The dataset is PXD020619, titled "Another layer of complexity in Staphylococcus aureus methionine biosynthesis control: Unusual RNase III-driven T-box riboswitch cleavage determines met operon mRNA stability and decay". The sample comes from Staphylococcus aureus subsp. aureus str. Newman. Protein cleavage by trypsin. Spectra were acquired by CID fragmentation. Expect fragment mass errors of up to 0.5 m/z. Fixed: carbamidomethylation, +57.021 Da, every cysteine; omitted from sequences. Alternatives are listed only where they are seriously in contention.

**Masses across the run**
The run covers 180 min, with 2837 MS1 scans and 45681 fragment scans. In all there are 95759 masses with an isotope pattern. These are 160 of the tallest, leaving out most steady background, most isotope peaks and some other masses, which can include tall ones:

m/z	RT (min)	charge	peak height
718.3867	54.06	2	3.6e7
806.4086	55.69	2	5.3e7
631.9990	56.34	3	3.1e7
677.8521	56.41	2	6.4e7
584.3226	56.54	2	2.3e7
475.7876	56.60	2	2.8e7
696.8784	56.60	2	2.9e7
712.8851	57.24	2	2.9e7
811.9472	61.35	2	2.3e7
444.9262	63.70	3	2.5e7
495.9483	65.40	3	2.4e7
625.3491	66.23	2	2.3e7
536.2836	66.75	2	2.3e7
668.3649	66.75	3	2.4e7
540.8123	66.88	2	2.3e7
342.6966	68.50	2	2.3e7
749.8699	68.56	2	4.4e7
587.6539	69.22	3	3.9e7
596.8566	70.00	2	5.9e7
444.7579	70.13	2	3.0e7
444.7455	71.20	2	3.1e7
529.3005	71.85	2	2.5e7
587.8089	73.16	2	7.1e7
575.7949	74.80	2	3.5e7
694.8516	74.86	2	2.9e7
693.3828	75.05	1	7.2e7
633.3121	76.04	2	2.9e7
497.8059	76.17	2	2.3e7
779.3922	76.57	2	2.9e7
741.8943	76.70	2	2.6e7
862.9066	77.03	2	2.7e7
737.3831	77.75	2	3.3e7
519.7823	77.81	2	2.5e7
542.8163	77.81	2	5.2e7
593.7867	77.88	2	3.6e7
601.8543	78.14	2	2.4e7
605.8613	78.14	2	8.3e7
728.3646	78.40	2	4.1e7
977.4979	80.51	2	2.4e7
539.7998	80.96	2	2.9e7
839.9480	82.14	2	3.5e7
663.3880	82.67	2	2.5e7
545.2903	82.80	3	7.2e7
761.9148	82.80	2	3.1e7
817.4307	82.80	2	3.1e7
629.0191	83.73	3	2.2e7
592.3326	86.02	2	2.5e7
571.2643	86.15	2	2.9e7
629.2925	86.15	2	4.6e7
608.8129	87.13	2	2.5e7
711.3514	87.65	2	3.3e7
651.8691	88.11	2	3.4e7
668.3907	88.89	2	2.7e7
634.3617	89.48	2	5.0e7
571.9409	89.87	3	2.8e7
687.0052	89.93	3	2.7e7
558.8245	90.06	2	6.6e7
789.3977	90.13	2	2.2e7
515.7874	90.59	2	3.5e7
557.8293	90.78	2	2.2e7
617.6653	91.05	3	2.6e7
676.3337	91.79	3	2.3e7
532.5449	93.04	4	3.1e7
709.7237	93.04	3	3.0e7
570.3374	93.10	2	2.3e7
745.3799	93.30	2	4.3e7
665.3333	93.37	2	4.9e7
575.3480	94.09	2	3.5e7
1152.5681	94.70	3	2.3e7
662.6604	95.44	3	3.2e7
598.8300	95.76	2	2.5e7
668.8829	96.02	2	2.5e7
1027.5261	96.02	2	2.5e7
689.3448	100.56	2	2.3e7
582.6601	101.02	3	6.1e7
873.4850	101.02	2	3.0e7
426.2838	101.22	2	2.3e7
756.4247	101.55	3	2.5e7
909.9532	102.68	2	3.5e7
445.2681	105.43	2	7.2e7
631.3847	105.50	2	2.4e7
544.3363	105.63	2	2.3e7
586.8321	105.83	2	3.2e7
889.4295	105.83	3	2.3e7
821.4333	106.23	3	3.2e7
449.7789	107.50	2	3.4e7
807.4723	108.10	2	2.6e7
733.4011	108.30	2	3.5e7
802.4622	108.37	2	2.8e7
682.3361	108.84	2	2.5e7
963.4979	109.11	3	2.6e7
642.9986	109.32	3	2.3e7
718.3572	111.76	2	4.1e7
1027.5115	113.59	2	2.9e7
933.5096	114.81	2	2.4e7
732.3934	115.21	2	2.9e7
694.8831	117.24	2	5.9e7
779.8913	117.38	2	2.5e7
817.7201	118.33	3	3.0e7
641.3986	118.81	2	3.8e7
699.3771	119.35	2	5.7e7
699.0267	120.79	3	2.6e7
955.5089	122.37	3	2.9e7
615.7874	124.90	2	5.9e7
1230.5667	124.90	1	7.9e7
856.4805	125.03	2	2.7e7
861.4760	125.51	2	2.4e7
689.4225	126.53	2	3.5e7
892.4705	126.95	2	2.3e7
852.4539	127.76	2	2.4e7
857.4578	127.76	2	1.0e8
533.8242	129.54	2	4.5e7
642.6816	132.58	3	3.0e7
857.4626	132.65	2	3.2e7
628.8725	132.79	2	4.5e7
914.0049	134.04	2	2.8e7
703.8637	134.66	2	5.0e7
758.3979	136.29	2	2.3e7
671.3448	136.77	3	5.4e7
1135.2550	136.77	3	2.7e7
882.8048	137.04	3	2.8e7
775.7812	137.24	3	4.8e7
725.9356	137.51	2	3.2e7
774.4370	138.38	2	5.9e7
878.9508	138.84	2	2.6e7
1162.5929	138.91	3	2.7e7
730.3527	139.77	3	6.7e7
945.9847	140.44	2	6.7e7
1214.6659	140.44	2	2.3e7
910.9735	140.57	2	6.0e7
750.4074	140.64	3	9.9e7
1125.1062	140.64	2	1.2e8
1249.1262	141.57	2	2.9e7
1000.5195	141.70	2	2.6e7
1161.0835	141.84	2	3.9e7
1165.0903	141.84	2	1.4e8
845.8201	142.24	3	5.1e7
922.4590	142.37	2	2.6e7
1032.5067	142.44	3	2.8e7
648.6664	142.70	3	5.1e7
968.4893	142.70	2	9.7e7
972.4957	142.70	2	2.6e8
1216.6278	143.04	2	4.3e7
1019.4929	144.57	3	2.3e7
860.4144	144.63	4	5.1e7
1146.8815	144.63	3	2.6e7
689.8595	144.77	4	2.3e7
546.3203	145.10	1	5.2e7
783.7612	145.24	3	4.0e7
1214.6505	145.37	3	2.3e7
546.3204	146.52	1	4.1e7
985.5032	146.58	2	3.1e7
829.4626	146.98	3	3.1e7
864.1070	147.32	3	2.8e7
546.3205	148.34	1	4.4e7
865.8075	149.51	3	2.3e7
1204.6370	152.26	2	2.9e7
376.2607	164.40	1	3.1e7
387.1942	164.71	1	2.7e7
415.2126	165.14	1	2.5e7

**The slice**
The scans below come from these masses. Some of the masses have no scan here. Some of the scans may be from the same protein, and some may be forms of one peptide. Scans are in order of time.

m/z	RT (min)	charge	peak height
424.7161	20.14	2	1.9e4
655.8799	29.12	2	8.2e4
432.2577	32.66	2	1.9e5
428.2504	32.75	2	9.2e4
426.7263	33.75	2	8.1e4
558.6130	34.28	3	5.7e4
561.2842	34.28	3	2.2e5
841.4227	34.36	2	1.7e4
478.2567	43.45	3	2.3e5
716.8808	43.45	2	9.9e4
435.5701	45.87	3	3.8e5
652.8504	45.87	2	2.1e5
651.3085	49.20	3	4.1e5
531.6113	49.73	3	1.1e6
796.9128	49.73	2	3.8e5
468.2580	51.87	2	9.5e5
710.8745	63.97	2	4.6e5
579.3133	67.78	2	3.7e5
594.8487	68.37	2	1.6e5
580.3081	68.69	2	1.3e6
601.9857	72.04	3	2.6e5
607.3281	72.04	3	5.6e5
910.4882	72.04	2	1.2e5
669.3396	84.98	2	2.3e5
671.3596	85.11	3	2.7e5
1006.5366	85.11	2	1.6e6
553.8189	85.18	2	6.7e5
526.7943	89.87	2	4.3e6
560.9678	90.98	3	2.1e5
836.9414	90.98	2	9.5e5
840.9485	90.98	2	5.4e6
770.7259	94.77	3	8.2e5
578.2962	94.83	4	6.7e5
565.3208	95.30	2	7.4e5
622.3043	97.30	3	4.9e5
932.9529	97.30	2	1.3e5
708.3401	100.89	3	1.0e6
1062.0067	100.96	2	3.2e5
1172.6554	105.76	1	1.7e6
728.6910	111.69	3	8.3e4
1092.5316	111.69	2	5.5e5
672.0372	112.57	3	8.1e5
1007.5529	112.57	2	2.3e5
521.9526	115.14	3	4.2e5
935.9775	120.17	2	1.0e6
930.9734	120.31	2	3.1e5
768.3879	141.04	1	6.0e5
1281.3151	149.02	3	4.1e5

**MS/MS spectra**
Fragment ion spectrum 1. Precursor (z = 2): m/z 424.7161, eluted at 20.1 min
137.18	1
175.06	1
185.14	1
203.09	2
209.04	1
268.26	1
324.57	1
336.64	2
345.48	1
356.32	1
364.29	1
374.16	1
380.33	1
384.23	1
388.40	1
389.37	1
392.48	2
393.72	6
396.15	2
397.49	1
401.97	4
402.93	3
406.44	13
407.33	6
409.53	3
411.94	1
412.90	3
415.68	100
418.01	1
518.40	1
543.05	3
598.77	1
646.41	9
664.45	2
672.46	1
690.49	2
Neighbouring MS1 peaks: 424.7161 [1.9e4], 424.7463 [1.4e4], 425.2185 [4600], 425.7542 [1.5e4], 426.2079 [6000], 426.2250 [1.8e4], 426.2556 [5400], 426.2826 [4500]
Rank 1: TTQEFSK[+8.0142]
Match probability: 55%
Protein: Putative pyridoxal phosphate-dependent acyltransferase (SAV0550, P60121), if the peptide is right
Fragment annotation: 203.09 (b2), 415.68 (p-H2O++), 646.41 (y5)

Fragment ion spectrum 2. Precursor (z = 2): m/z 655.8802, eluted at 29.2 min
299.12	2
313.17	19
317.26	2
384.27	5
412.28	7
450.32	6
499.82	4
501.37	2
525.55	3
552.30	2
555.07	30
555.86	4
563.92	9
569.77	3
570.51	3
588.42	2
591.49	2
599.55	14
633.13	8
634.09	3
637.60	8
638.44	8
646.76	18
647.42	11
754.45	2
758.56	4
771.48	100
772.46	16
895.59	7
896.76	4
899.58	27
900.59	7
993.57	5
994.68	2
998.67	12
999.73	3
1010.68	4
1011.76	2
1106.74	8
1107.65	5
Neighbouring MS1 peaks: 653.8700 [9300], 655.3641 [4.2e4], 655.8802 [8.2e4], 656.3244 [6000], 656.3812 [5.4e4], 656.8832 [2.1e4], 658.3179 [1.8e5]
Rank 1: IAQVKPNNTGIR
Match probability: 99%
Protein: Bifunctional autolysin (atl, P0C5Z8)
Fragment annotation: 313.17 (b3), 384.27 (a4), 412.28 (b4), 450.32 (y8++), 499.82 (y9++), 555.07 (y10-H2O++), 563.92 (y10++), 599.55 (y11++), 637.60 (b6), 646.76 (p-H2O++), 754.45 (y7-NH3), 771.48 (y7), 772.46 (y7 13C), 899.58 (y8), 900.59 (y8 13C), 998.67 (y9), 999.73 (y9 13C)

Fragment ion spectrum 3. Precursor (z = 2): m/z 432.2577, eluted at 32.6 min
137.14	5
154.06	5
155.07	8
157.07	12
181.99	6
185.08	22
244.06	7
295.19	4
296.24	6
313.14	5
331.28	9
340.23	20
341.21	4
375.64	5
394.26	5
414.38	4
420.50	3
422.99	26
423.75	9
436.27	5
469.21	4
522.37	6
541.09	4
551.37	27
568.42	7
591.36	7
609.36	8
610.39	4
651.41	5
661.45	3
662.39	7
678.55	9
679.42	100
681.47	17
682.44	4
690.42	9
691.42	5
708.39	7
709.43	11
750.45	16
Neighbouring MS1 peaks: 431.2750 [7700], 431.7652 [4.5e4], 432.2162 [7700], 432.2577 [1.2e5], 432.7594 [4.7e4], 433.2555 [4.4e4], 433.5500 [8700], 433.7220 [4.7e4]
Rank 1: LAQDPALK[+8.0142]
Match probability: 99%
Protein: Bifunctional autolysin (atl, P0C5Z8)
Fragment annotation: 137.14 (y1-H2O), 155.07 (y1), 157.07 (a2), 185.08 (b2), 295.19 (b3-H2O), 296.24 (b3-NH3), 313.14 (b3), 331.28 (y6-H2O++), 340.23 (y6++), 436.27 (y4), 551.37 (y5), 661.45 (y6-H2O), 662.39 (y6-NH3), 679.42 (y6), 709.43 (b7), 750.45 (y7)

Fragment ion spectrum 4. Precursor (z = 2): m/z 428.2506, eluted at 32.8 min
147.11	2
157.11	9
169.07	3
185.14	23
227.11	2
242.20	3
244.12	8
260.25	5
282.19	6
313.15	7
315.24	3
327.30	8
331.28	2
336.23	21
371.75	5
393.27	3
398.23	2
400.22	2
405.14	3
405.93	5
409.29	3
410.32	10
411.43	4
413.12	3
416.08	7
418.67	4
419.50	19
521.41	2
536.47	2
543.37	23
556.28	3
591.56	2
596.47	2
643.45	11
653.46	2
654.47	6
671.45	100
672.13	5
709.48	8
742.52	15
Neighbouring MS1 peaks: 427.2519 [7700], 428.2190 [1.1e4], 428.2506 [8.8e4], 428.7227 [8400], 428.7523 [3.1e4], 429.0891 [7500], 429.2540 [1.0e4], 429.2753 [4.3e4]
Compared with scan 3, the neutral mass is about 8.01 Da lighter. Recurring here: that scan's b2, b3 and b7. Shifted by that mass, divided by the ion's charge: that scan's y1 to 147.11, y5 to 543.37, y6 to 671.45, y6++ to 336.23, y7 to 742.52.
Rank 1: LAQDPALK
Match probability: 90%
Protein: Bifunctional autolysin (atl, P0C5Z8)
Fragment annotation: 147.11 (y1), 157.11 (a2), 185.14 (b2), 242.20 (y2-H2O), 260.25 (y2), 313.15 (b3), 331.28 (y3), 336.23 (y6++), 371.75 (y7++), 410.32 (b4-H2O or y4-H2O), 419.50 (p-H2O++), 543.37 (y5), 596.47 (b6), 653.46 (y6-H2O), 654.47 (y6-NH3), 671.45 (y6), 709.48 (b7), 742.52 (y7)

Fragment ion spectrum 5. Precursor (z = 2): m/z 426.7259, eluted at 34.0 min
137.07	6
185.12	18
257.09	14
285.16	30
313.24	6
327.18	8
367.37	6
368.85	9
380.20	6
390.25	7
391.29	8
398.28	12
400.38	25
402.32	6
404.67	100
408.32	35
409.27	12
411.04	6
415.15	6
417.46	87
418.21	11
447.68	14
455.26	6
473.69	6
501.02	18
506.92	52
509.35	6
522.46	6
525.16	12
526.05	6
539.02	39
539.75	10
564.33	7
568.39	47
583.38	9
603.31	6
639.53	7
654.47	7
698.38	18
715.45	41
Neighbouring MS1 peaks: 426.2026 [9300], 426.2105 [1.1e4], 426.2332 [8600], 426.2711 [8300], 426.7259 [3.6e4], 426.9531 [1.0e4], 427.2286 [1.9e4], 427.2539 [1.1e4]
Rank 1: HFGLQDK[+8.0142]
Match probability: 99%
Protein: Putative pyridoxal phosphate-dependent acyltransferase (SAV0550, P60121)
Fragment annotation: 257.09 (a2), 285.16 (b2), 380.20 (y3-H2O), 398.28 (y3), 417.46 (p-H2O++), 455.26 (b4), 568.39 (y5), 583.38 (b5), 698.38 (b6), 715.45 (y6)

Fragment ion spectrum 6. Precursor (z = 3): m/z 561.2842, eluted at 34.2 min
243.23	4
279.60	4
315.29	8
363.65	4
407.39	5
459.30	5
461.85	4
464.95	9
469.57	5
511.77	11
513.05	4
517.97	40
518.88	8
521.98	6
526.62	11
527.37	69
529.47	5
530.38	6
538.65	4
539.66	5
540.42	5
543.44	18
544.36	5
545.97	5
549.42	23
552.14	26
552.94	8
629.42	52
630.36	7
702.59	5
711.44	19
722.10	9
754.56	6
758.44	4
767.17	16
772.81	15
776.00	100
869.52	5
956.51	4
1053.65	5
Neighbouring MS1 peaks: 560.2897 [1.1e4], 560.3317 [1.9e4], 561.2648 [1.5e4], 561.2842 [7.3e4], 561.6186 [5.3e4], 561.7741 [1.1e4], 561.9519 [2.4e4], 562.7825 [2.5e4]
Rank 1: AHHIVAPSDNNK[+8.0142]EEL
Match probability: 99%
Protein: Thymidine kinase (tdk, P65230)
Fragment annotation: 315.29 (b6++), 407.39 (b8++), 459.30 (b4), 464.95 (b9++), 513.05 (b10-H2O++), 517.97 (b14+++), 521.98 (b10++), 526.62 (y4), 527.37 (y9++), 629.42 (b6), 630.36 (b6 13C), 702.59 (b13-H2O++), 711.44 (b13++), 754.56 (y6), 767.17 (b14-H2O++), 776.00 (b14++), 869.52 (y7), 956.51 (y8), 1053.65 (y9)

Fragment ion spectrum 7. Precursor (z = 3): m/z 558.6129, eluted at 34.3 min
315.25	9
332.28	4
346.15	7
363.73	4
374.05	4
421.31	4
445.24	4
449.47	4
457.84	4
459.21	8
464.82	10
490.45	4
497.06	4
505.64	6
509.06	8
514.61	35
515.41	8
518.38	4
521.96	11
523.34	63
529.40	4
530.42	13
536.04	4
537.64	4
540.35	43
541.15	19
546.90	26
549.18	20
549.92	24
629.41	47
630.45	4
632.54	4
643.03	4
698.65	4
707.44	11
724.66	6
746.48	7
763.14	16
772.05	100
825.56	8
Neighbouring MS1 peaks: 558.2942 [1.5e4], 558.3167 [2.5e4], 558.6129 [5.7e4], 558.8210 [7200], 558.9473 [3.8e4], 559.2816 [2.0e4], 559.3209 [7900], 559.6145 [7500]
Against scan 6, the neutral mass is about 8.01 Da lighter. Recurring here: that scan's b4, b6, b6++, b9++ and b10++. Moved by the same mass, divided by the ion's charge: scan 6's b13++ to 707.44, b14++ to 772.05, y4 to 518.38, y6 to 746.48, y9++ to 523.34.
Rank 1: AHHIVAPSDNNKEEL
Match probability: 99%
Protein: Thymidine kinase (tdk, P65230)
Fragment annotation: 315.25 (b6++), 346.15 (b3), 363.73 (b7++), 459.21 (b4), 464.82 (b9++), 518.38 (y4), 521.96 (b10++), 523.34 (y9++), 530.42 (a5), 540.35 (b5-H2O), 549.92 (y10-H2O++), 629.41 (b6), 630.45 (b6 13C), 632.54 (y5), 643.03 (b12++), 707.44 (b13++), 746.48 (y6), 763.14 (b14-H2O++), 772.05 (b14++)

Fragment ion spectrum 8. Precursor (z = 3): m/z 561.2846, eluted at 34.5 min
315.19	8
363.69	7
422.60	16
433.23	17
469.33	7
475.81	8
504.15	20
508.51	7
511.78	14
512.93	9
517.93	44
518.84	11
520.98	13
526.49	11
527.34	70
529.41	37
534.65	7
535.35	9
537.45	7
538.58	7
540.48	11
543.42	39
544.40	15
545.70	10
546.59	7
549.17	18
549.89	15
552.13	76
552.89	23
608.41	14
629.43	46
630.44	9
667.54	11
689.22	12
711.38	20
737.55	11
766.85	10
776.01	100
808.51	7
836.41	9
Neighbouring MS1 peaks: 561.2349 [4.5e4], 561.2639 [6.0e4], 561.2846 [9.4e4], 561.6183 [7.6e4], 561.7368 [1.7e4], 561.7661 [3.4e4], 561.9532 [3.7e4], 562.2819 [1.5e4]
The same precursor as scan 6 and at about the same time. Recurring here: that scan's b6, b6++, b13++, b14++, b14+++, y4 and y9++.
Rank 1: AHHIVAPSDNNK[+8.0142]EEL
Match probability: 80%
Protein: Thymidine kinase (tdk, P65230), if the peptide is right
Fragment annotation: 315.19 (b6++), 363.69 (b7++), 517.93 (b14+++), 526.49 (y4), 527.34 (y9++), 629.43 (b6), 630.44 (b6 13C), 711.38 (b13++), 737.55 (y13++), 766.85 (b14-H2O++), 776.01 (b14++)

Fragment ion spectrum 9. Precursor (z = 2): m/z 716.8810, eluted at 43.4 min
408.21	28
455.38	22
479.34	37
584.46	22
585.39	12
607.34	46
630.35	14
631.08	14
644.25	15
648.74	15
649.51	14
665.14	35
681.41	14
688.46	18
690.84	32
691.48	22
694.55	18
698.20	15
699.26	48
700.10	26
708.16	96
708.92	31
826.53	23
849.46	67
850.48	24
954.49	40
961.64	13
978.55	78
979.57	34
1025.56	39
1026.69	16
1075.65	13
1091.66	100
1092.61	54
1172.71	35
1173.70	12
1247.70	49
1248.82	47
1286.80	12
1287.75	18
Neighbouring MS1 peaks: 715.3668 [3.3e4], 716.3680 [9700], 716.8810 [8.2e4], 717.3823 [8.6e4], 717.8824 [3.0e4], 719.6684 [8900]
Rank 1: GKGVLENQGAAFNK
Match probability: 99%
Protein: Bifunctional autolysin (atl, P0C5Z8)
Fragment annotation: 408.21 (y3), 455.38 (b5), 479.34 (y4), 584.46 (b6), 607.34 (y6), 681.41 (b7-NH3), 688.46 (y13++), 708.16 (p-H2O++), 826.53 (b8), 849.46 (y8), 850.48 (y8 13C), 954.49 (b10), 978.55 (y9), 979.57 (y9 13C), 1025.56 (b11), 1026.69 (b11 13C), 1091.66 (y10), 1092.61 (y10 13C), 1172.71 (b12), 1247.70 (y12), 1248.82 (y12 13C), 1286.80 (b13)

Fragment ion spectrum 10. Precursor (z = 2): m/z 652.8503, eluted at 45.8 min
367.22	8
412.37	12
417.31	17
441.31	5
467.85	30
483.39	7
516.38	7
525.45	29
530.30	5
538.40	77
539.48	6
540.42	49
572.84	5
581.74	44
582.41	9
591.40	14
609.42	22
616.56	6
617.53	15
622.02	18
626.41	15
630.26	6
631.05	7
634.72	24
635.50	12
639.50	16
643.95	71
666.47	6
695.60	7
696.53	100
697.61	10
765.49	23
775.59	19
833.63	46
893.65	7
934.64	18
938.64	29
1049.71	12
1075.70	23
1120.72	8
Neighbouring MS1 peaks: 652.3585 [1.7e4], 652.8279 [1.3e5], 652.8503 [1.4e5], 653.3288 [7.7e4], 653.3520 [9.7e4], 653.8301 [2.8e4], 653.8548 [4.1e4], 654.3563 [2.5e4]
Rank 1: AAIDTHGVGAGAVR[+10.0083]
Match probability: 99%
Protein: Putative pyridoxal phosphate-dependent acyltransferase (SAV0550, P60121)
Fragment annotation: 412.37 (y4), 417.31 (y9++), 467.85 (y10++), 483.39 (y5), 516.38 (y11-H2O++), 525.45 (y11++), 540.42 (y6), 581.74 (y12++), 591.40 (b6-H2O), 609.42 (b6), 617.53 (y13++), 639.50 (y7), 643.95 (p-H2O++), 666.47 (b7), 696.53 (y8), 697.61 (y8 13C), 765.49 (b8), 833.63 (y9), 893.65 (b10), 934.64 (y10), 1049.71 (y11), 1120.72 (b13)

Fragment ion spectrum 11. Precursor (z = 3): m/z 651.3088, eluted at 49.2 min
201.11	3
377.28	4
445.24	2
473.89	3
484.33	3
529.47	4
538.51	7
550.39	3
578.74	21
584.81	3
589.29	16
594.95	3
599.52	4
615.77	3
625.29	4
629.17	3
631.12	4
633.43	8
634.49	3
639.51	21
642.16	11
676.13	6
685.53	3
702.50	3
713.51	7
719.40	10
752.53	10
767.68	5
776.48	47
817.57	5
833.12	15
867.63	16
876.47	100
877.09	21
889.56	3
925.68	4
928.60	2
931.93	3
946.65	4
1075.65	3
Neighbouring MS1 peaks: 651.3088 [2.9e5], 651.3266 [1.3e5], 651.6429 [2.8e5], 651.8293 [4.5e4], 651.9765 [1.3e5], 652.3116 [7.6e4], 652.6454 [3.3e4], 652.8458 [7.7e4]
Rank 1: AESINSTYEHQTSYVSK[+8.0142]
Match probability: 90%
Protein: Anthranilate/para-aminobenzoate synthase component I (pabB, A0A0H3K7H3)
Fragment annotation: 201.11 (b2), 578.74 (y15-H2O+++), 584.81 (y15+++), 625.29 (y10++), 631.12 (b11++), 676.13 (y11++), 719.40 (y12++), 776.48 (y13++), 833.12 (y14++), 867.63 (y15-H2O++), 876.47 (y15++)

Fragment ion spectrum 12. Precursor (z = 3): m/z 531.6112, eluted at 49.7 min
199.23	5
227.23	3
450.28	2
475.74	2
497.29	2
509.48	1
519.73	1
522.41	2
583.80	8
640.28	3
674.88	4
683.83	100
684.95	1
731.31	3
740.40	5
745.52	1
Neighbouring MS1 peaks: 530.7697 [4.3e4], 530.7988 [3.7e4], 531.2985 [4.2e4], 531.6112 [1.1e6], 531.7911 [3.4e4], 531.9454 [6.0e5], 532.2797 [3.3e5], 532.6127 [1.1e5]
Rank 1: IISISETPNHNTMK[+8.0142]
Match probability: 90%
Protein: Uncharacterized protein (NWMN_1341, A0A0H3KCR3)
Fragment annotation: 199.23 (a2), 227.23 (b2), 475.74 (y8++), 583.80 (y10++), 640.28 (y11++), 674.88 (y12-H2O++), 683.83 (y12++), 731.31 (y13-H2O++), 740.40 (y13++)

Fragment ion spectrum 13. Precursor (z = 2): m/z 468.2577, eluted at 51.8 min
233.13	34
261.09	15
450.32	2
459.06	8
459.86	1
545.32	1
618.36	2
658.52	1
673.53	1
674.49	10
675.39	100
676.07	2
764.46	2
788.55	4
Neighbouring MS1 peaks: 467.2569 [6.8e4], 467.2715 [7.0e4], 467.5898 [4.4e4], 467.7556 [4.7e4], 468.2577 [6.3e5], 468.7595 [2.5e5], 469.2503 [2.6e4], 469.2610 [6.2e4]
Rank 1: FIGNSYVK[+8.0142]
Match probability: 85%
Protein: Bifunctional autolysin (atl, P0C5Z8)
Fragment annotation: 233.13 (a2), 261.09 (b2), 675.39 (y6), 788.55 (y7)

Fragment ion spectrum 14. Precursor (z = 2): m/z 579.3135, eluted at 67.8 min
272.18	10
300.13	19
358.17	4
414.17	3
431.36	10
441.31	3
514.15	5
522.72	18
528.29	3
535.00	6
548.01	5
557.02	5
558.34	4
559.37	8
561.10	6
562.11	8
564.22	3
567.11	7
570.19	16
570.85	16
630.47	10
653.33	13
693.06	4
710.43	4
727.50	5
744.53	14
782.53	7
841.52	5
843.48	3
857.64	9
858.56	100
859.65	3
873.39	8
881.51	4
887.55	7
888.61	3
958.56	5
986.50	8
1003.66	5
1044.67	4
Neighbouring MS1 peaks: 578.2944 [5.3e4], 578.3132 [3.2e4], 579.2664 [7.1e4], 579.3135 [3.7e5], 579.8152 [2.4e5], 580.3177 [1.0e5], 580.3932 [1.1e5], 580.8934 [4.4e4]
Rank 1: LWNNAQYLK[+8.0142]
Match probability: 99%
Protein: a variant or close relative of Putative pyridoxal phosphate-dependent acyltransferase (SAV0550, P60121)
Fragment annotation: 272.18 (a2), 300.13 (b2), 431.36 (y3), 522.72 (y8++), 528.29 (b4), 559.37 (y4), 570.19 (p-H2O++), 630.47 (y5), 710.43 (b6-NH3), 744.53 (y6), 841.52 (y7-NH3), 858.56 (y7), 859.65 (y7 13C), 873.39 (b7-NH3), 986.50 (b8-NH3), 1003.66 (b8), 1044.67 (y8)

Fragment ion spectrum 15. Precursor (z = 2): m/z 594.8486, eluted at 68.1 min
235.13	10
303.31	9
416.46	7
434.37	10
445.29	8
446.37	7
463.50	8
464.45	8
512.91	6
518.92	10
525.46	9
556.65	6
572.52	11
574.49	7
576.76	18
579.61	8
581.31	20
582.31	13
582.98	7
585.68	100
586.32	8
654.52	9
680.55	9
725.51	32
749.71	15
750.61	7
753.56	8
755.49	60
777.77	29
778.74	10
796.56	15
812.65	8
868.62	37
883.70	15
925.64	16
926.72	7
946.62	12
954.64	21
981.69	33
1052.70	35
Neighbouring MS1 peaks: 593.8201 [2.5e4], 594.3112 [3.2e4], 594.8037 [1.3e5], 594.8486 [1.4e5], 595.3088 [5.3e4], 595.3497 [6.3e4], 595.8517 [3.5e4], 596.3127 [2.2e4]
Rank 1: K[+8.0142]AIIYFYPR[+10.0083]
Match probability: 99%
Protein: thioredoxin-dependent peroxiredoxin (NWMN_1755, A0A0H3K9A6)
Fragment annotation: 303.31 (b3-H2O), 416.46 (b4-H2O), 434.37 (b4), 445.29 (y3), 574.49 (y4-H2O), 579.61 (b5-H2O), 585.68 (p-H2O++), 755.49 (y5), 868.62 (y6), 981.69 (y7), 1052.70 (y8)

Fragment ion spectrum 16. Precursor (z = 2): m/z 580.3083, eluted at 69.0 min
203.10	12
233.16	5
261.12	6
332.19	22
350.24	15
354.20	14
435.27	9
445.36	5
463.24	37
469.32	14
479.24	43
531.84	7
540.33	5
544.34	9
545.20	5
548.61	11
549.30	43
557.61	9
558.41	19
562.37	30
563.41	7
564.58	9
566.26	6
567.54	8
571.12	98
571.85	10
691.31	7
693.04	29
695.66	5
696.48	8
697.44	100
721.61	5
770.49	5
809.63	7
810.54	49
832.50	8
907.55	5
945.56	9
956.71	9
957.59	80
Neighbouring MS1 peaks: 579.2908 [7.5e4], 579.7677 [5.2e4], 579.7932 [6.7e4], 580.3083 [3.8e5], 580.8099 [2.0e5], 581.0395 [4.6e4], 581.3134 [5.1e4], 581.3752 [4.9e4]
Rank 1: TTFIIDEQGK[+8.0142]
Match probability: 85%
Protein: thioredoxin-dependent peroxiredoxin (NWMN_1755, A0A0H3K9A6)
Fragment annotation: 203.10 (b2), 332.19 (b3-H2O), 350.24 (b3), 435.27 (a4), 445.36 (b4-H2O), 463.24 (b4), 469.32 (y4), 479.24 (y8++), 558.41 (b5-H2O), 566.26 (y5-H2O), 571.12 (p-H2O++), 691.31 (b6), 697.44 (y6), 810.54 (y7), 957.59 (y8)

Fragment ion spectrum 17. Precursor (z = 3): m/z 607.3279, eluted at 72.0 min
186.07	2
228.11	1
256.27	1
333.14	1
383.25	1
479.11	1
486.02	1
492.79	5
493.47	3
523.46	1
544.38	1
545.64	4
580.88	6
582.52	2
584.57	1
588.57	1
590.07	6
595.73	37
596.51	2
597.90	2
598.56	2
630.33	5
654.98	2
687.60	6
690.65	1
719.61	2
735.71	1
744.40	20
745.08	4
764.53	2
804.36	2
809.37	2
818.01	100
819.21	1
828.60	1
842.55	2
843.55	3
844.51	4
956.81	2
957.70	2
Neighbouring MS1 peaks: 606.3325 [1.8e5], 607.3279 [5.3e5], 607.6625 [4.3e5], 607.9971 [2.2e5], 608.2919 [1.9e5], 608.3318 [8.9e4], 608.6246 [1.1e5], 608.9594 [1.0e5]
Rank 1: GQFNNVDNVIISK[+8.0142]PMK[+8.0142]
Match probability: 99%
Protein: Anthranilate/para-aminobenzoate synthase component I (pabB, A0A0H3K7H3)
Fragment annotation: 545.64 (y14+++), 580.88 (y10++), 630.33 (y11++), 687.60 (y12++), 744.40 (y13++), 818.01 (y14++)

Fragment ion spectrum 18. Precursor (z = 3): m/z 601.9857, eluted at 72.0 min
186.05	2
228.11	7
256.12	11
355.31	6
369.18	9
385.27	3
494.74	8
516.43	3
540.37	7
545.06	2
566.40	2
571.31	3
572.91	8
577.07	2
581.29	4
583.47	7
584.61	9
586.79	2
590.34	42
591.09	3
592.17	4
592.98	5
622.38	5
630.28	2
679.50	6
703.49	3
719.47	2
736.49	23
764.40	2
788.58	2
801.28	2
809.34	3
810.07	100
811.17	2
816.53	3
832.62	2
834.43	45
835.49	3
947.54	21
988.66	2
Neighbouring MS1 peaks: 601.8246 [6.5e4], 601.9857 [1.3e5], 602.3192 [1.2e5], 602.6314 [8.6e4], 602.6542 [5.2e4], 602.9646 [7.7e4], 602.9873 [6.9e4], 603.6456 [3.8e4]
Compared with scan 17, the neutral mass is about 16.03 Da lighter. Moved by the same mass, divided by the ion's charge: scan 17's y10++ to 572.91, y11++ to 622.38, y12++ to 679.50, y13++ to 736.49, y14++ to 810.07.
Rank 1: GQFNNVDNVIISKPMK
Match probability: 99%
Protein: Anthranilate/para-aminobenzoate synthase component I (pabB, A0A0H3K7H3)
Fragment annotation: 186.05 (b2), 494.74 (b9++), 572.91 (y10++), 590.34 (y5), 622.38 (y11++), 679.50 (y12++), 703.49 (y6), 736.49 (y13++), 810.07 (y14++), 816.53 (y7), 988.66 (b9)

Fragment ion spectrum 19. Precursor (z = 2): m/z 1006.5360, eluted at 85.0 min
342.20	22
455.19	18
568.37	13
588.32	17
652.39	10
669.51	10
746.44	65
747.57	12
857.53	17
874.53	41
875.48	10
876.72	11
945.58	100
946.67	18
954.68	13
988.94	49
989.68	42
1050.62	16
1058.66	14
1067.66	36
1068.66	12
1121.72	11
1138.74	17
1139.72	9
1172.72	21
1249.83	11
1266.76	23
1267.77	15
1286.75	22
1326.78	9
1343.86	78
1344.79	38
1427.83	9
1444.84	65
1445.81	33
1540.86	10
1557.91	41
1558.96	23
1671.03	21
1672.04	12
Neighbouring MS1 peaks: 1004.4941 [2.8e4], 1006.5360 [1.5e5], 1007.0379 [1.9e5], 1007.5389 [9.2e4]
Rank 1: NQVILTGNNIAQGTFNATK[+8.0142]
Match probability: 99%
Protein: Bifunctional autolysin (atl, P0C5Z8)
Fragment annotation: 342.20 (b3), 568.37 (b5), 588.32 (y5), 652.39 (b6-NH3), 669.51 (b6), 746.44 (y7), 747.57 (y7 13C), 857.53 (y8-NH3), 874.53 (y8), 875.48 (y8 13C), 876.72 (y17-H2O++), 945.58 (y9), 946.67 (y9 13C), 954.68 (b9), 1050.62 (b10-NH3), 1058.66 (y10), 1067.66 (b10), 1068.66 (b10 13C), 1121.72 (b11-NH3), 1138.74 (b11), 1139.72 (b11 13C), 1172.72 (y11), 1249.83 (b12-NH3), 1266.76 (b12), 1267.77 (b12 13C), 1286.75 (y12), 1326.78 (y13-NH3), 1343.86 (y13), 1344.79 (y13 13C), 1427.83 (y14-NH3), 1444.84 (y14), 1445.81 (y14 13C), 1540.86 (y15-NH3), 1557.91 (y15), 1558.96 (y15 13C), 1671.03 (y16), 1672.04 (y16 13C)

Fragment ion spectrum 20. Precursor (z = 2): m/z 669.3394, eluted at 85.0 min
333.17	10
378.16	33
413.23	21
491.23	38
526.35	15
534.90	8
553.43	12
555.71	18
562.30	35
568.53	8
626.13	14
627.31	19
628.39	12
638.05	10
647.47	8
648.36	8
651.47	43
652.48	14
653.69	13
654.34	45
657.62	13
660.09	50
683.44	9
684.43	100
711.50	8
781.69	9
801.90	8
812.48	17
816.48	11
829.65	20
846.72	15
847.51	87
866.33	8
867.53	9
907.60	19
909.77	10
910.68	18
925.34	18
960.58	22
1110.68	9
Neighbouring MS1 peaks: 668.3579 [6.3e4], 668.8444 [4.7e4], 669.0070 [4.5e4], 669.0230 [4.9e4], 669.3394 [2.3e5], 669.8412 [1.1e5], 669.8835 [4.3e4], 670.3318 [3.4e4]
Rank 1: DVYLYGTINNR[+10.0083]
Match probability: 99%
Protein: Bifunctional autolysin (atl, P0C5Z8)
Fragment annotation: 378.16 (b3), 413.23 (y3), 491.23 (b4), 526.35 (y4), 562.30 (y9++), 627.31 (y5), 654.34 (b5), 660.09 (p-H2O++), 684.43 (y6), 711.50 (b6), 812.48 (b7), 847.51 (y7), 960.58 (y8)

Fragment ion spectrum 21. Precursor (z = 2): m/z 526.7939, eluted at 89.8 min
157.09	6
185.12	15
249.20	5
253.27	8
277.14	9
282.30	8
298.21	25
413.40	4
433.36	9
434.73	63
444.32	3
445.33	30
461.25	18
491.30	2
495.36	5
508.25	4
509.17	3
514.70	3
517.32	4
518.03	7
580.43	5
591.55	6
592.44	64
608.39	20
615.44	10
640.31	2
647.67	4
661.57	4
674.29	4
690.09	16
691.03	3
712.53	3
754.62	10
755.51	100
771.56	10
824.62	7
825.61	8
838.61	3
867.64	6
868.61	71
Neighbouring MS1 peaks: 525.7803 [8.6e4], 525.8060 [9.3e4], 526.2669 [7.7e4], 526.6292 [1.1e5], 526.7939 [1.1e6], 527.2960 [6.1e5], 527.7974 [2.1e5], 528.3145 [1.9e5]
Against scan 15, this peptide measures about 136.11 Da lighter. The peaks in common include that scan's y3, y5 and y6. Shifted by that mass: scan 15's b4 to 298.21 (b3 here).
Rank 1: AIIYFYPR[+10.0083]
Match probability: 99%
Protein: thioredoxin-dependent peroxiredoxin (NWMN_1755, A0A0H3K9A6)
Fragment annotation: 157.09 (a2), 185.12 (y1 or b2), 282.30 (y2), 298.21 (b3), 433.36 (a4), 434.73 (y6++), 445.33 (y3), 461.25 (b4), 491.30 (y7++), 518.03 (p-H2O++), 580.43 (a5), 592.44 (y4), 608.39 (b5), 755.51 (y5), 771.56 (b6), 868.61 (y6)

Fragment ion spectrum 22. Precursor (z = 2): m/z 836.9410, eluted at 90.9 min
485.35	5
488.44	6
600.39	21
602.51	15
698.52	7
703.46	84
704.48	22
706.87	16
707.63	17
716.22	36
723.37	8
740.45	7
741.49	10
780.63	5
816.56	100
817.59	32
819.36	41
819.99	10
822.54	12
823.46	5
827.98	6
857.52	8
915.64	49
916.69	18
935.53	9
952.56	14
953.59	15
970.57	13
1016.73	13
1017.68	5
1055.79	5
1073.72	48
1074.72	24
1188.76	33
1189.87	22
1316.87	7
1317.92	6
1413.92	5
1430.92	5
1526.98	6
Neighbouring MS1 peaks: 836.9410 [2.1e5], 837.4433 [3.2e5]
Rank 1: LENQDGTVITNDILK
Match probability: 99%
Protein: thioredoxin-dependent peroxiredoxin (NWMN_1755, A0A0H3K9A6)
Fragment annotation: 485.35 (b4), 488.44 (y4), 600.39 (b5), 602.51 (y5), 703.46 (y6), 704.48 (y6 13C), 706.87 (y13-H2O++), 716.22 (y13++), 740.45 (b7-H2O), 741.49 (b7-NH3), 780.63 (y14++), 816.56 (y7), 817.59 (y7 13C), 827.98 (p-H2O++), 857.52 (b8), 915.64 (y8), 916.69 (y8 13C), 952.56 (b9-H2O), 953.59 (b9-NH3), 970.57 (b9), 1016.73 (y9), 1017.68 (y9 13C), 1055.79 (y10-H2O), 1073.72 (y10), 1074.72 (y10 13C), 1188.76 (y11), 1189.87 (y11 13C), 1316.87 (y12), 1317.92 (y12 13C), 1430.92 (y13), 1526.98 (b14)

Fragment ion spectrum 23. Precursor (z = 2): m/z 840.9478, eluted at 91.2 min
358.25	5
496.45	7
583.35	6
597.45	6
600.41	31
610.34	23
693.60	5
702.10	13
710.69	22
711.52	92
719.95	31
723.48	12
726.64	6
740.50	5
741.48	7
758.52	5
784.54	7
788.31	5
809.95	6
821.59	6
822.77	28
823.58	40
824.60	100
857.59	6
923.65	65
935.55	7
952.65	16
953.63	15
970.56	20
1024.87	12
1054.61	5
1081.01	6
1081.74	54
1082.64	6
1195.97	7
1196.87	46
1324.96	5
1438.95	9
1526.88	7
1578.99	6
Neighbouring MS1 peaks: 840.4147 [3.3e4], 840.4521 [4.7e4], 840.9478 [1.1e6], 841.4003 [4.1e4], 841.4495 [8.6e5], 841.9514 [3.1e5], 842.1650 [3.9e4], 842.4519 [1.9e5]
Relative to scan 22, the neutral mass is about 8.01 Da heavier. Recurring here: scan 22's b5, b8, b9 and b14. Moved by the same mass: scan 22's y4 to 496.45, y5 to 610.34, y6 to 711.52, y7 to 824.60, y8 to 923.65.
Rank 1: LENQDGTVITNDILK[+8.0142]
Match probability: 99%
Protein: thioredoxin-dependent peroxiredoxin (NWMN_1755, A0A0H3K9A6)
Fragment annotation: 496.45 (y4), 583.35 (b5-NH3), 600.41 (b5), 610.34 (y5), 693.60 (y6-H2O), 711.52 (y6), 719.95 (y13++), 740.50 (b7-H2O), 741.48 (b7-NH3), 758.52 (b7), 784.54 (y14++), 824.60 (y7), 857.59 (b8), 923.65 (y8), 952.65 (b9-H2O), 970.56 (b9), 1024.87 (y9), 1054.61 (b10-NH3), 1081.74 (y10), 1082.64 (y10 13C), 1196.87 (y11), 1324.96 (y12), 1438.95 (y13), 1526.88 (b14)

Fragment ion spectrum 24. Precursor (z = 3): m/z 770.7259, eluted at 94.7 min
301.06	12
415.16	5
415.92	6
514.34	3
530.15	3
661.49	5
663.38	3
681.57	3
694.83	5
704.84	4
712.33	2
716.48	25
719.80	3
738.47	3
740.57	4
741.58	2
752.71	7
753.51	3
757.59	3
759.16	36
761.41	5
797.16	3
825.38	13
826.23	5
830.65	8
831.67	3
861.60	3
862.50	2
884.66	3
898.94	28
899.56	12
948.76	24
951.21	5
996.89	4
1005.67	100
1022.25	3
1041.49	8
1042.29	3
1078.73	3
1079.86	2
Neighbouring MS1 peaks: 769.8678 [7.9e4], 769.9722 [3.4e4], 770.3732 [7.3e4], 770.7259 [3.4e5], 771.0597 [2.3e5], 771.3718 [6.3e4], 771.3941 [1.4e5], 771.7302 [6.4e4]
Rank 1: YHNVFGIAAYDNDPLR[+10.0083]EGIK[+8.0142]
Match probability: 99%
Protein: Bifunctional autolysin (atl, P0C5Z8)
Fragment annotation: 301.06 (b2), 415.16 (b3), 415.92 (y7++), 514.34 (b4), 661.49 (b5), 716.48 (y6-NH3 or y19+++), 740.57 (y13++), 797.16 (y14++), 825.38 (y15++), 830.65 (y7), 898.94 (y16++), 948.76 (y17++), 1005.67 (y18++), 1022.25 (b18++), 1078.73 (b19++)

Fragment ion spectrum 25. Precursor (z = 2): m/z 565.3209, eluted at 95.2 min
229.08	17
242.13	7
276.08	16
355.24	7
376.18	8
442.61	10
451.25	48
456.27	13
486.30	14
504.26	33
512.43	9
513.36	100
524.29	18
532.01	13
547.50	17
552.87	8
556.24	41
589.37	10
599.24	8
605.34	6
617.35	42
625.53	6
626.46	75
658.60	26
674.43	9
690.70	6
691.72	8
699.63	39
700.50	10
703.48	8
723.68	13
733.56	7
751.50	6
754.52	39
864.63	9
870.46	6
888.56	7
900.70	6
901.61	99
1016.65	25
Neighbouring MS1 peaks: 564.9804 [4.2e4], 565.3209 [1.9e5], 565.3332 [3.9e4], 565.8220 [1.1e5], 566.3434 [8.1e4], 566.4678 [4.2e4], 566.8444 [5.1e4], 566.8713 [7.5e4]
Rank 1: IDFQIGTLSK[+8.0142]
Match probability: 99%
Protein: Putative pyridoxal phosphate-dependent acyltransferase (SAV0550, P60121)
Fragment annotation: 229.08 (b2), 242.13 (y2), 355.24 (y3), 376.18 (b3), 451.25 (y8++), 456.27 (y4), 486.30 (b4-H2O), 504.26 (b4), 513.36 (y5), 556.24 (p-H2O++), 589.37 (a5), 599.24 (b5-H2O), 617.35 (b5), 626.46 (y6), 674.43 (b6), 754.52 (y7), 870.46 (b8-H2O), 888.56 (b8), 901.61 (y8), 1016.65 (y9)

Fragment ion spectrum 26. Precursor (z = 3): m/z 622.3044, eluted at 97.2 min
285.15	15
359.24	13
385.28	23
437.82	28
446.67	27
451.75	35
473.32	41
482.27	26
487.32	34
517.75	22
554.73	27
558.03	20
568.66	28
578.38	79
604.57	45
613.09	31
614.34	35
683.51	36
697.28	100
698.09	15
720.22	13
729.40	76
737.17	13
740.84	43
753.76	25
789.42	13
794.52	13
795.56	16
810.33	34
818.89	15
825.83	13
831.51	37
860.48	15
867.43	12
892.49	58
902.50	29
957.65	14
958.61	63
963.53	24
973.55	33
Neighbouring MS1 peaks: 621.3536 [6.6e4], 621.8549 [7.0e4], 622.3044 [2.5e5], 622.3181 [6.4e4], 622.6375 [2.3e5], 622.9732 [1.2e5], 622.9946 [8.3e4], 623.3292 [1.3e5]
Rank 1: YHNVFGIAAYDNDPLR
Match probability: 99%
Protein: Bifunctional autolysin (atl, P0C5Z8)
Fragment annotation: 385.28 (y3), 446.67 (y7++), 451.75 (b8++), 482.27 (y8++ or y4-H2O), 487.32 (b9++), 517.75 (y9++), 614.34 (y5), 683.51 (b12++), 729.40 (y6), 740.84 (b13++), 789.42 (b14++), 831.51 (b7), 892.49 (y7), 902.50 (b8), 963.53 (y8), 973.55 (b9)

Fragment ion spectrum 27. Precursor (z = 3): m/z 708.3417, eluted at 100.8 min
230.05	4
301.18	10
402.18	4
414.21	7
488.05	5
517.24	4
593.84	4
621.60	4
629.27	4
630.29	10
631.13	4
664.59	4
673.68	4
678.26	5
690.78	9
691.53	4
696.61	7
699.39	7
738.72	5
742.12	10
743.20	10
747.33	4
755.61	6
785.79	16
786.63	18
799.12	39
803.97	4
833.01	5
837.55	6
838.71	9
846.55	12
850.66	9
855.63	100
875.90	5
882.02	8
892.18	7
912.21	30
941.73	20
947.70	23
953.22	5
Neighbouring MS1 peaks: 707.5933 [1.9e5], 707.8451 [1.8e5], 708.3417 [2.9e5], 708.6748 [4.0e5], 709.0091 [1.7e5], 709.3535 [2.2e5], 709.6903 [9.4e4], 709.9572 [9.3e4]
Rank 1: NDAILSDELNHASIIDGCR[+10.0083]
Match probability: 99%
Protein: Putative pyridoxal phosphate-dependent acyltransferase (SAV0550, P60121)
Fragment annotation: 230.05 (b2), 301.18 (b3), 402.18 (y3), 414.21 (b4), 517.24 (y4), 630.29 (y5), 631.13 (y5 13C), 690.78 (b13++), 747.33 (b14++), 755.61 (y13++), 799.12 (y14++), 803.97 (b15++), 846.55 (y15-H2O++), 855.63 (y15++), 912.21 (y16++), 947.70 (y17++)

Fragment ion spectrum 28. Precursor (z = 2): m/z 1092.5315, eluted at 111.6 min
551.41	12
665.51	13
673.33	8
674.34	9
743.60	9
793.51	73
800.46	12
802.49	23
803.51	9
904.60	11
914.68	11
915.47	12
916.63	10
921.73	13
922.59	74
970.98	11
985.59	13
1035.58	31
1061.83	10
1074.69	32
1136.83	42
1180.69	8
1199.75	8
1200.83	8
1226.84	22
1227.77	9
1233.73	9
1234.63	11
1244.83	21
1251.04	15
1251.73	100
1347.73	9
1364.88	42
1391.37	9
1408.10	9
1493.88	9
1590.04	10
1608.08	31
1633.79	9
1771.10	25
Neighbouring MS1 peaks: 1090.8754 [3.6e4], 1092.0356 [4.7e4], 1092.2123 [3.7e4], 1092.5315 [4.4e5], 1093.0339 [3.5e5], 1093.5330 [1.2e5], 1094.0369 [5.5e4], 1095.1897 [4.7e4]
Rank 1: ENGLYNEIDTIEGANGPEIK[+8.0142]
Match probability: 99%
Protein: Putative pyridoxal phosphate-dependent acyltransferase (SAV0550, P60121)
Fragment annotation: 551.41 (y5), 665.51 (y6), 673.33 (b6-H2O), 674.34 (b6-NH3), 793.51 (y8), 802.49 (b7-H2O), 904.60 (y9-H2O), 915.47 (b8-H2O), 922.59 (y9), 1035.58 (y10), 1136.83 (y11), 1233.73 (y12-H2O), 1234.63 (y12-NH3 or a11), 1251.73 (y12), 1347.73 (y13-NH3), 1364.88 (y13), 1493.88 (y14), 1608.08 (y15), 1633.79 (b15), 1771.10 (y16)

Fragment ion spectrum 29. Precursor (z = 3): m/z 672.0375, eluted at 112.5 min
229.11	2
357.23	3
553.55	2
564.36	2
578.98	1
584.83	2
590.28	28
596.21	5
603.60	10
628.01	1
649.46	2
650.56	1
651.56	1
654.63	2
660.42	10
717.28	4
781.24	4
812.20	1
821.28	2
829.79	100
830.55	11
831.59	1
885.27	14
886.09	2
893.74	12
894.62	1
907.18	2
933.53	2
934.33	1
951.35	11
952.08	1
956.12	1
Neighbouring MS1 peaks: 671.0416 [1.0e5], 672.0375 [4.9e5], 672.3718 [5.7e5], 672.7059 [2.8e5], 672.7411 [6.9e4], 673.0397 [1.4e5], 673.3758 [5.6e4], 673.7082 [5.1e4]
Rank 1: LDQPQNISIDKINQFLK
Match probability: 99%
Protein: Bifunctional autolysin (atl, P0C5Z8)
Fragment annotation: 357.23 (b3), 590.28 (y15-H2O+++), 596.21 (y15+++), 603.60 (y10++), 717.28 (y12++), 781.24 (y13++), 829.79 (y14++), 893.74 (y15++), 951.35 (y16++)

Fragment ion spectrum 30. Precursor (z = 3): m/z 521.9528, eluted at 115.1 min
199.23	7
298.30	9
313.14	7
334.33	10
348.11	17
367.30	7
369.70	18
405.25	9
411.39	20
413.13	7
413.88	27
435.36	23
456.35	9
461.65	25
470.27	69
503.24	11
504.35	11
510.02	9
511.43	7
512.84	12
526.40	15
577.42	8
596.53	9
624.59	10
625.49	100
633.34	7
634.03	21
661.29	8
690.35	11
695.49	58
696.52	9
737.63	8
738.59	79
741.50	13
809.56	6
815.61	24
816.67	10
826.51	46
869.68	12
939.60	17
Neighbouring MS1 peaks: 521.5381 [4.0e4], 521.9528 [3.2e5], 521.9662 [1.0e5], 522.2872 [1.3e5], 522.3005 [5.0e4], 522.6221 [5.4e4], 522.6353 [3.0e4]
Rank 1: DR[+10.0083]AENVMIVDLLR[+10.0083]
Match probability: 99%
Protein: Anthranilate/para-aminobenzoate synthase component I (pabB, A0A0H3K7H3)
Fragment annotation: 298.30 (y2), 348.11 (b6++), 369.70 (y6++), 411.39 (y3), 413.88 (b7++), 435.36 (y7++), 470.27 (b8++), 526.40 (y4), 577.42 (b10++), 625.49 (y5), 634.03 (b11++), 690.35 (b12++), 695.49 (b6), 696.52 (b6 13C), 738.59 (y6), 809.56 (b7-NH3), 826.51 (b7), 869.68 (y7), 939.60 (b8)

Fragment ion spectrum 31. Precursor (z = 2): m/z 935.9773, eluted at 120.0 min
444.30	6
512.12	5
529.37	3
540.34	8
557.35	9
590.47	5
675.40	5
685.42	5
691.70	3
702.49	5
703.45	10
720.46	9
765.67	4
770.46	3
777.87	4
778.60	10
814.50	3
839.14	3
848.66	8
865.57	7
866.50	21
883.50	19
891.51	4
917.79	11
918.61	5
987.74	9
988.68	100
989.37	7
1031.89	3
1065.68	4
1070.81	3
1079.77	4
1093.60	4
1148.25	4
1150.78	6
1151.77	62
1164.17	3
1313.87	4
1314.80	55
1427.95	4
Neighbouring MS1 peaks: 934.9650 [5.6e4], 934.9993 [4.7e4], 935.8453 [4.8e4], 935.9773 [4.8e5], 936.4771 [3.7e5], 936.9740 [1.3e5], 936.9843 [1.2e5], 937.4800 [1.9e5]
Rank 1: LTDNIYYPISTLYER[+10.0083]
Match probability: 99%
Protein: Anthranilate/para-aminobenzoate synthase component I (pabB, A0A0H3K7H3)
Fragment annotation: 444.30 (b4), 529.37 (a5), 540.34 (b5-NH3), 557.35 (b5), 590.47 (y4), 702.49 (b6-H2O), 703.45 (b6-NH3), 720.46 (b6), 778.60 (y6), 865.57 (b7-H2O), 866.50 (b7-NH3), 883.50 (b7), 891.51 (y7), 988.68 (y8), 1065.68 (a9), 1093.60 (b9), 1151.77 (y9), 1314.80 (y10), 1427.95 (y11)

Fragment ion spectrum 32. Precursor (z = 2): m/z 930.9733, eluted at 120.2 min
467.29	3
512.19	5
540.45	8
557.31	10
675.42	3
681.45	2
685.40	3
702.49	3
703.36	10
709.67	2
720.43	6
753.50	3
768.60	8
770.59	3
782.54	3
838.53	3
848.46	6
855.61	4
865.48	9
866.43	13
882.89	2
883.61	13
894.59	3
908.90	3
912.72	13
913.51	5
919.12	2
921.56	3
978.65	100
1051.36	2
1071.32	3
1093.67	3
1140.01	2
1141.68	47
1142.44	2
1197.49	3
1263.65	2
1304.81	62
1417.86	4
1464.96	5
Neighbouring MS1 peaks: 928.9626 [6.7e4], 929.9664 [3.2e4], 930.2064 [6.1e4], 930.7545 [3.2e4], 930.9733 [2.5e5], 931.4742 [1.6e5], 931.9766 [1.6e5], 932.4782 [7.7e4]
Against scan 31, the neutral mass is about 10.01 Da lighter. Recurring here: that scan's b5, b6, b7 and b9. Shifted by that mass: that scan's y6 to 768.60, y8 to 978.65, y9 to 1141.68, y10 to 1304.81, y11 to 1417.86.
Rank 1: LTDNIYYPISTLYER
Match probability: 99%
Protein: Anthranilate/para-aminobenzoate synthase component I (pabB, A0A0H3K7H3)
Fragment annotation: 467.29 (y3), 540.45 (b5-NH3), 557.31 (b5), 681.45 (y5), 702.49 (b6-H2O), 703.36 (b6-NH3), 709.67 (y11++), 720.43 (b6), 768.60 (y6), 855.61 (a7), 865.48 (b7-H2O), 866.43 (b7-NH3), 883.61 (b7), 978.65 (y8), 1093.67 (b9), 1141.68 (y9), 1263.65 (b11-H2O), 1304.81 (y10), 1417.86 (y11)

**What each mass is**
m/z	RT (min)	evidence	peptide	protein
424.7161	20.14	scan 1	TTQEFSK[+8.0142] (uncertain)	SAV0550, if the peptide is right
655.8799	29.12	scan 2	IAQVKPNNTGIR	atl
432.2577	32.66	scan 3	LAQDPALK[+8.0142]	atl
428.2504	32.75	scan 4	LAQDPALK	atl
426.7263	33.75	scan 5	HFGLQDK[+8.0142]	SAV0550
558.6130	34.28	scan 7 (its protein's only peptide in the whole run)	AHHIVAPSDNNKEEL	tdk (rests on one peptide)
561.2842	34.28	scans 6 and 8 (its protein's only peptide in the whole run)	AHHIVAPSDNNK[+8.0142]EEL	tdk (rests on one peptide)
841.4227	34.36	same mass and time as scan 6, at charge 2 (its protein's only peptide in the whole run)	AHHIVAPSDNNK[+8.0142]EEL	tdk (rests on one peptide)
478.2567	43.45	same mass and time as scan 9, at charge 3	GKGVLENQGAAFNK	atl
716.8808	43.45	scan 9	GKGVLENQGAAFNK	atl
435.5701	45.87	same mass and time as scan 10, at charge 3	AAIDTHGVGAGAVR[+10.0083]	SAV0550
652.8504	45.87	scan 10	AAIDTHGVGAGAVR[+10.0083]	SAV0550
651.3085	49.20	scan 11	AESINSTYEHQTSYVSK[+8.0142]	pabB
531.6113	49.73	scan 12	IISISETPNHNTMK[+8.0142]	Uncharacterized protein (A0A0H3KCR3)
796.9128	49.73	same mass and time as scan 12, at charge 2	IISISETPNHNTMK[+8.0142]	Uncharacterized protein (A0A0H3KCR3)
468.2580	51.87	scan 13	FIGNSYVK[+8.0142]	atl
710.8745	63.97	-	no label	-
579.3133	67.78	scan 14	LWNNAQYLK[+8.0142]	a variant or close relative of SAV0550
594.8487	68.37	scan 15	K[+8.0142]AIIYFYPR[+10.0083]	thioredoxin-dependent peroxiredoxin (A0A0H3K9A6)
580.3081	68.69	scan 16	TTFIIDEQGK[+8.0142]	thioredoxin-dependent peroxiredoxin (A0A0H3K9A6)
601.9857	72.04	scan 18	GQFNNVDNVIISKPMK	pabB
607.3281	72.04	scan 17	GQFNNVDNVIISK[+8.0142]PMK[+8.0142]	pabB
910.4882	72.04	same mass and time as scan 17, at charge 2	GQFNNVDNVIISK[+8.0142]PMK[+8.0142]	pabB
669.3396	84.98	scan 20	DVYLYGTINNR[+10.0083]	atl
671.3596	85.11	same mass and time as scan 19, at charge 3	NQVILTGNNIAQGTFNATK[+8.0142]	atl
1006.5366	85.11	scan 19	NQVILTGNNIAQGTFNATK[+8.0142]	atl
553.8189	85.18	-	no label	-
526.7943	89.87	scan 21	AIIYFYPR[+10.0083]	thioredoxin-dependent peroxiredoxin (A0A0H3K9A6)
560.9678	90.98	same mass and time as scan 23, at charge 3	LENQDGTVITNDILK[+8.0142]	thioredoxin-dependent peroxiredoxin (A0A0H3K9A6)
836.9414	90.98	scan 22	LENQDGTVITNDILK	thioredoxin-dependent peroxiredoxin (A0A0H3K9A6)
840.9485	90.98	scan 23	LENQDGTVITNDILK[+8.0142]	thioredoxin-dependent peroxiredoxin (A0A0H3K9A6)
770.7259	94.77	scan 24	YHNVFGIAAYDNDPLR[+10.0083]EGIK[+8.0142]	atl
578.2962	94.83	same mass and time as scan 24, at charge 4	YHNVFGIAAYDNDPLR[+10.0083]EGIK[+8.0142]	atl
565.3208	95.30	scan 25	IDFQIGTLSK[+8.0142]	SAV0550
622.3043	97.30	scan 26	YHNVFGIAAYDNDPLR	atl
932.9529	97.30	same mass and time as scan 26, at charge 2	YHNVFGIAAYDNDPLR	atl
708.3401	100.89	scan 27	NDAILSDELNHASIIDGCR[+10.0083]	SAV0550
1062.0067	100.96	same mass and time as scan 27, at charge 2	NDAILSDELNHASIIDGCR[+10.0083]	SAV0550
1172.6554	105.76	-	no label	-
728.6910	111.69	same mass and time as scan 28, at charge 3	ENGLYNEIDTIEGANGPEIK[+8.0142]	SAV0550
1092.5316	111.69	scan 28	ENGLYNEIDTIEGANGPEIK[+8.0142]	SAV0550
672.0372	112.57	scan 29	LDQPQNISIDKINQFLK	atl
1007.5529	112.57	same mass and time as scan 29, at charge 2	LDQPQNISIDKINQFLK	atl
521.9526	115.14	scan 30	DR[+10.0083]AENVMIVDLLR[+10.0083]	pabB
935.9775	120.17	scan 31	LTDNIYYPISTLYER[+10.0083]	pabB
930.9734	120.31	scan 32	LTDNIYYPISTLYER	pabB
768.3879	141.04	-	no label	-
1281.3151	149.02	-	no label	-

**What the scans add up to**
- Scans 2, 3, 4, 9, 13, 19, 20, 24, 26 and 29: 9 peptides of Bifunctional autolysin (atl, P0C5Z8). These scans cover residues 790-801, 886-904, 911-921, 1065-1072, 1078-1108, 1154-1173 and 1193-1200 of its 1255 residues.
- Scans 5, 10, 14, 25, 27 and 28: 6 peptides of Putative pyridoxal phosphate-dependent acyltransferase (SAV0550, P60121) or of its close relatives. Scan 1 may belong here too.
- Scans 11, 17, 18, 30, 31 and 32: 4 peptides of Anthranilate/para-aminobenzoate synthase component I (pabB, A0A0H3K7H3). These scans cover residues 91-107, 144-158, 190-205 and 230-242 of its 383 residues.
- Scans 15, 16, 21, 22 and 23: 4 peptides of thioredoxin-dependent peroxiredoxin (NWMN_1755, A0A0H3K9A6). These scans cover residues 13-27, 30-38 and 120-129 of its 151 residues.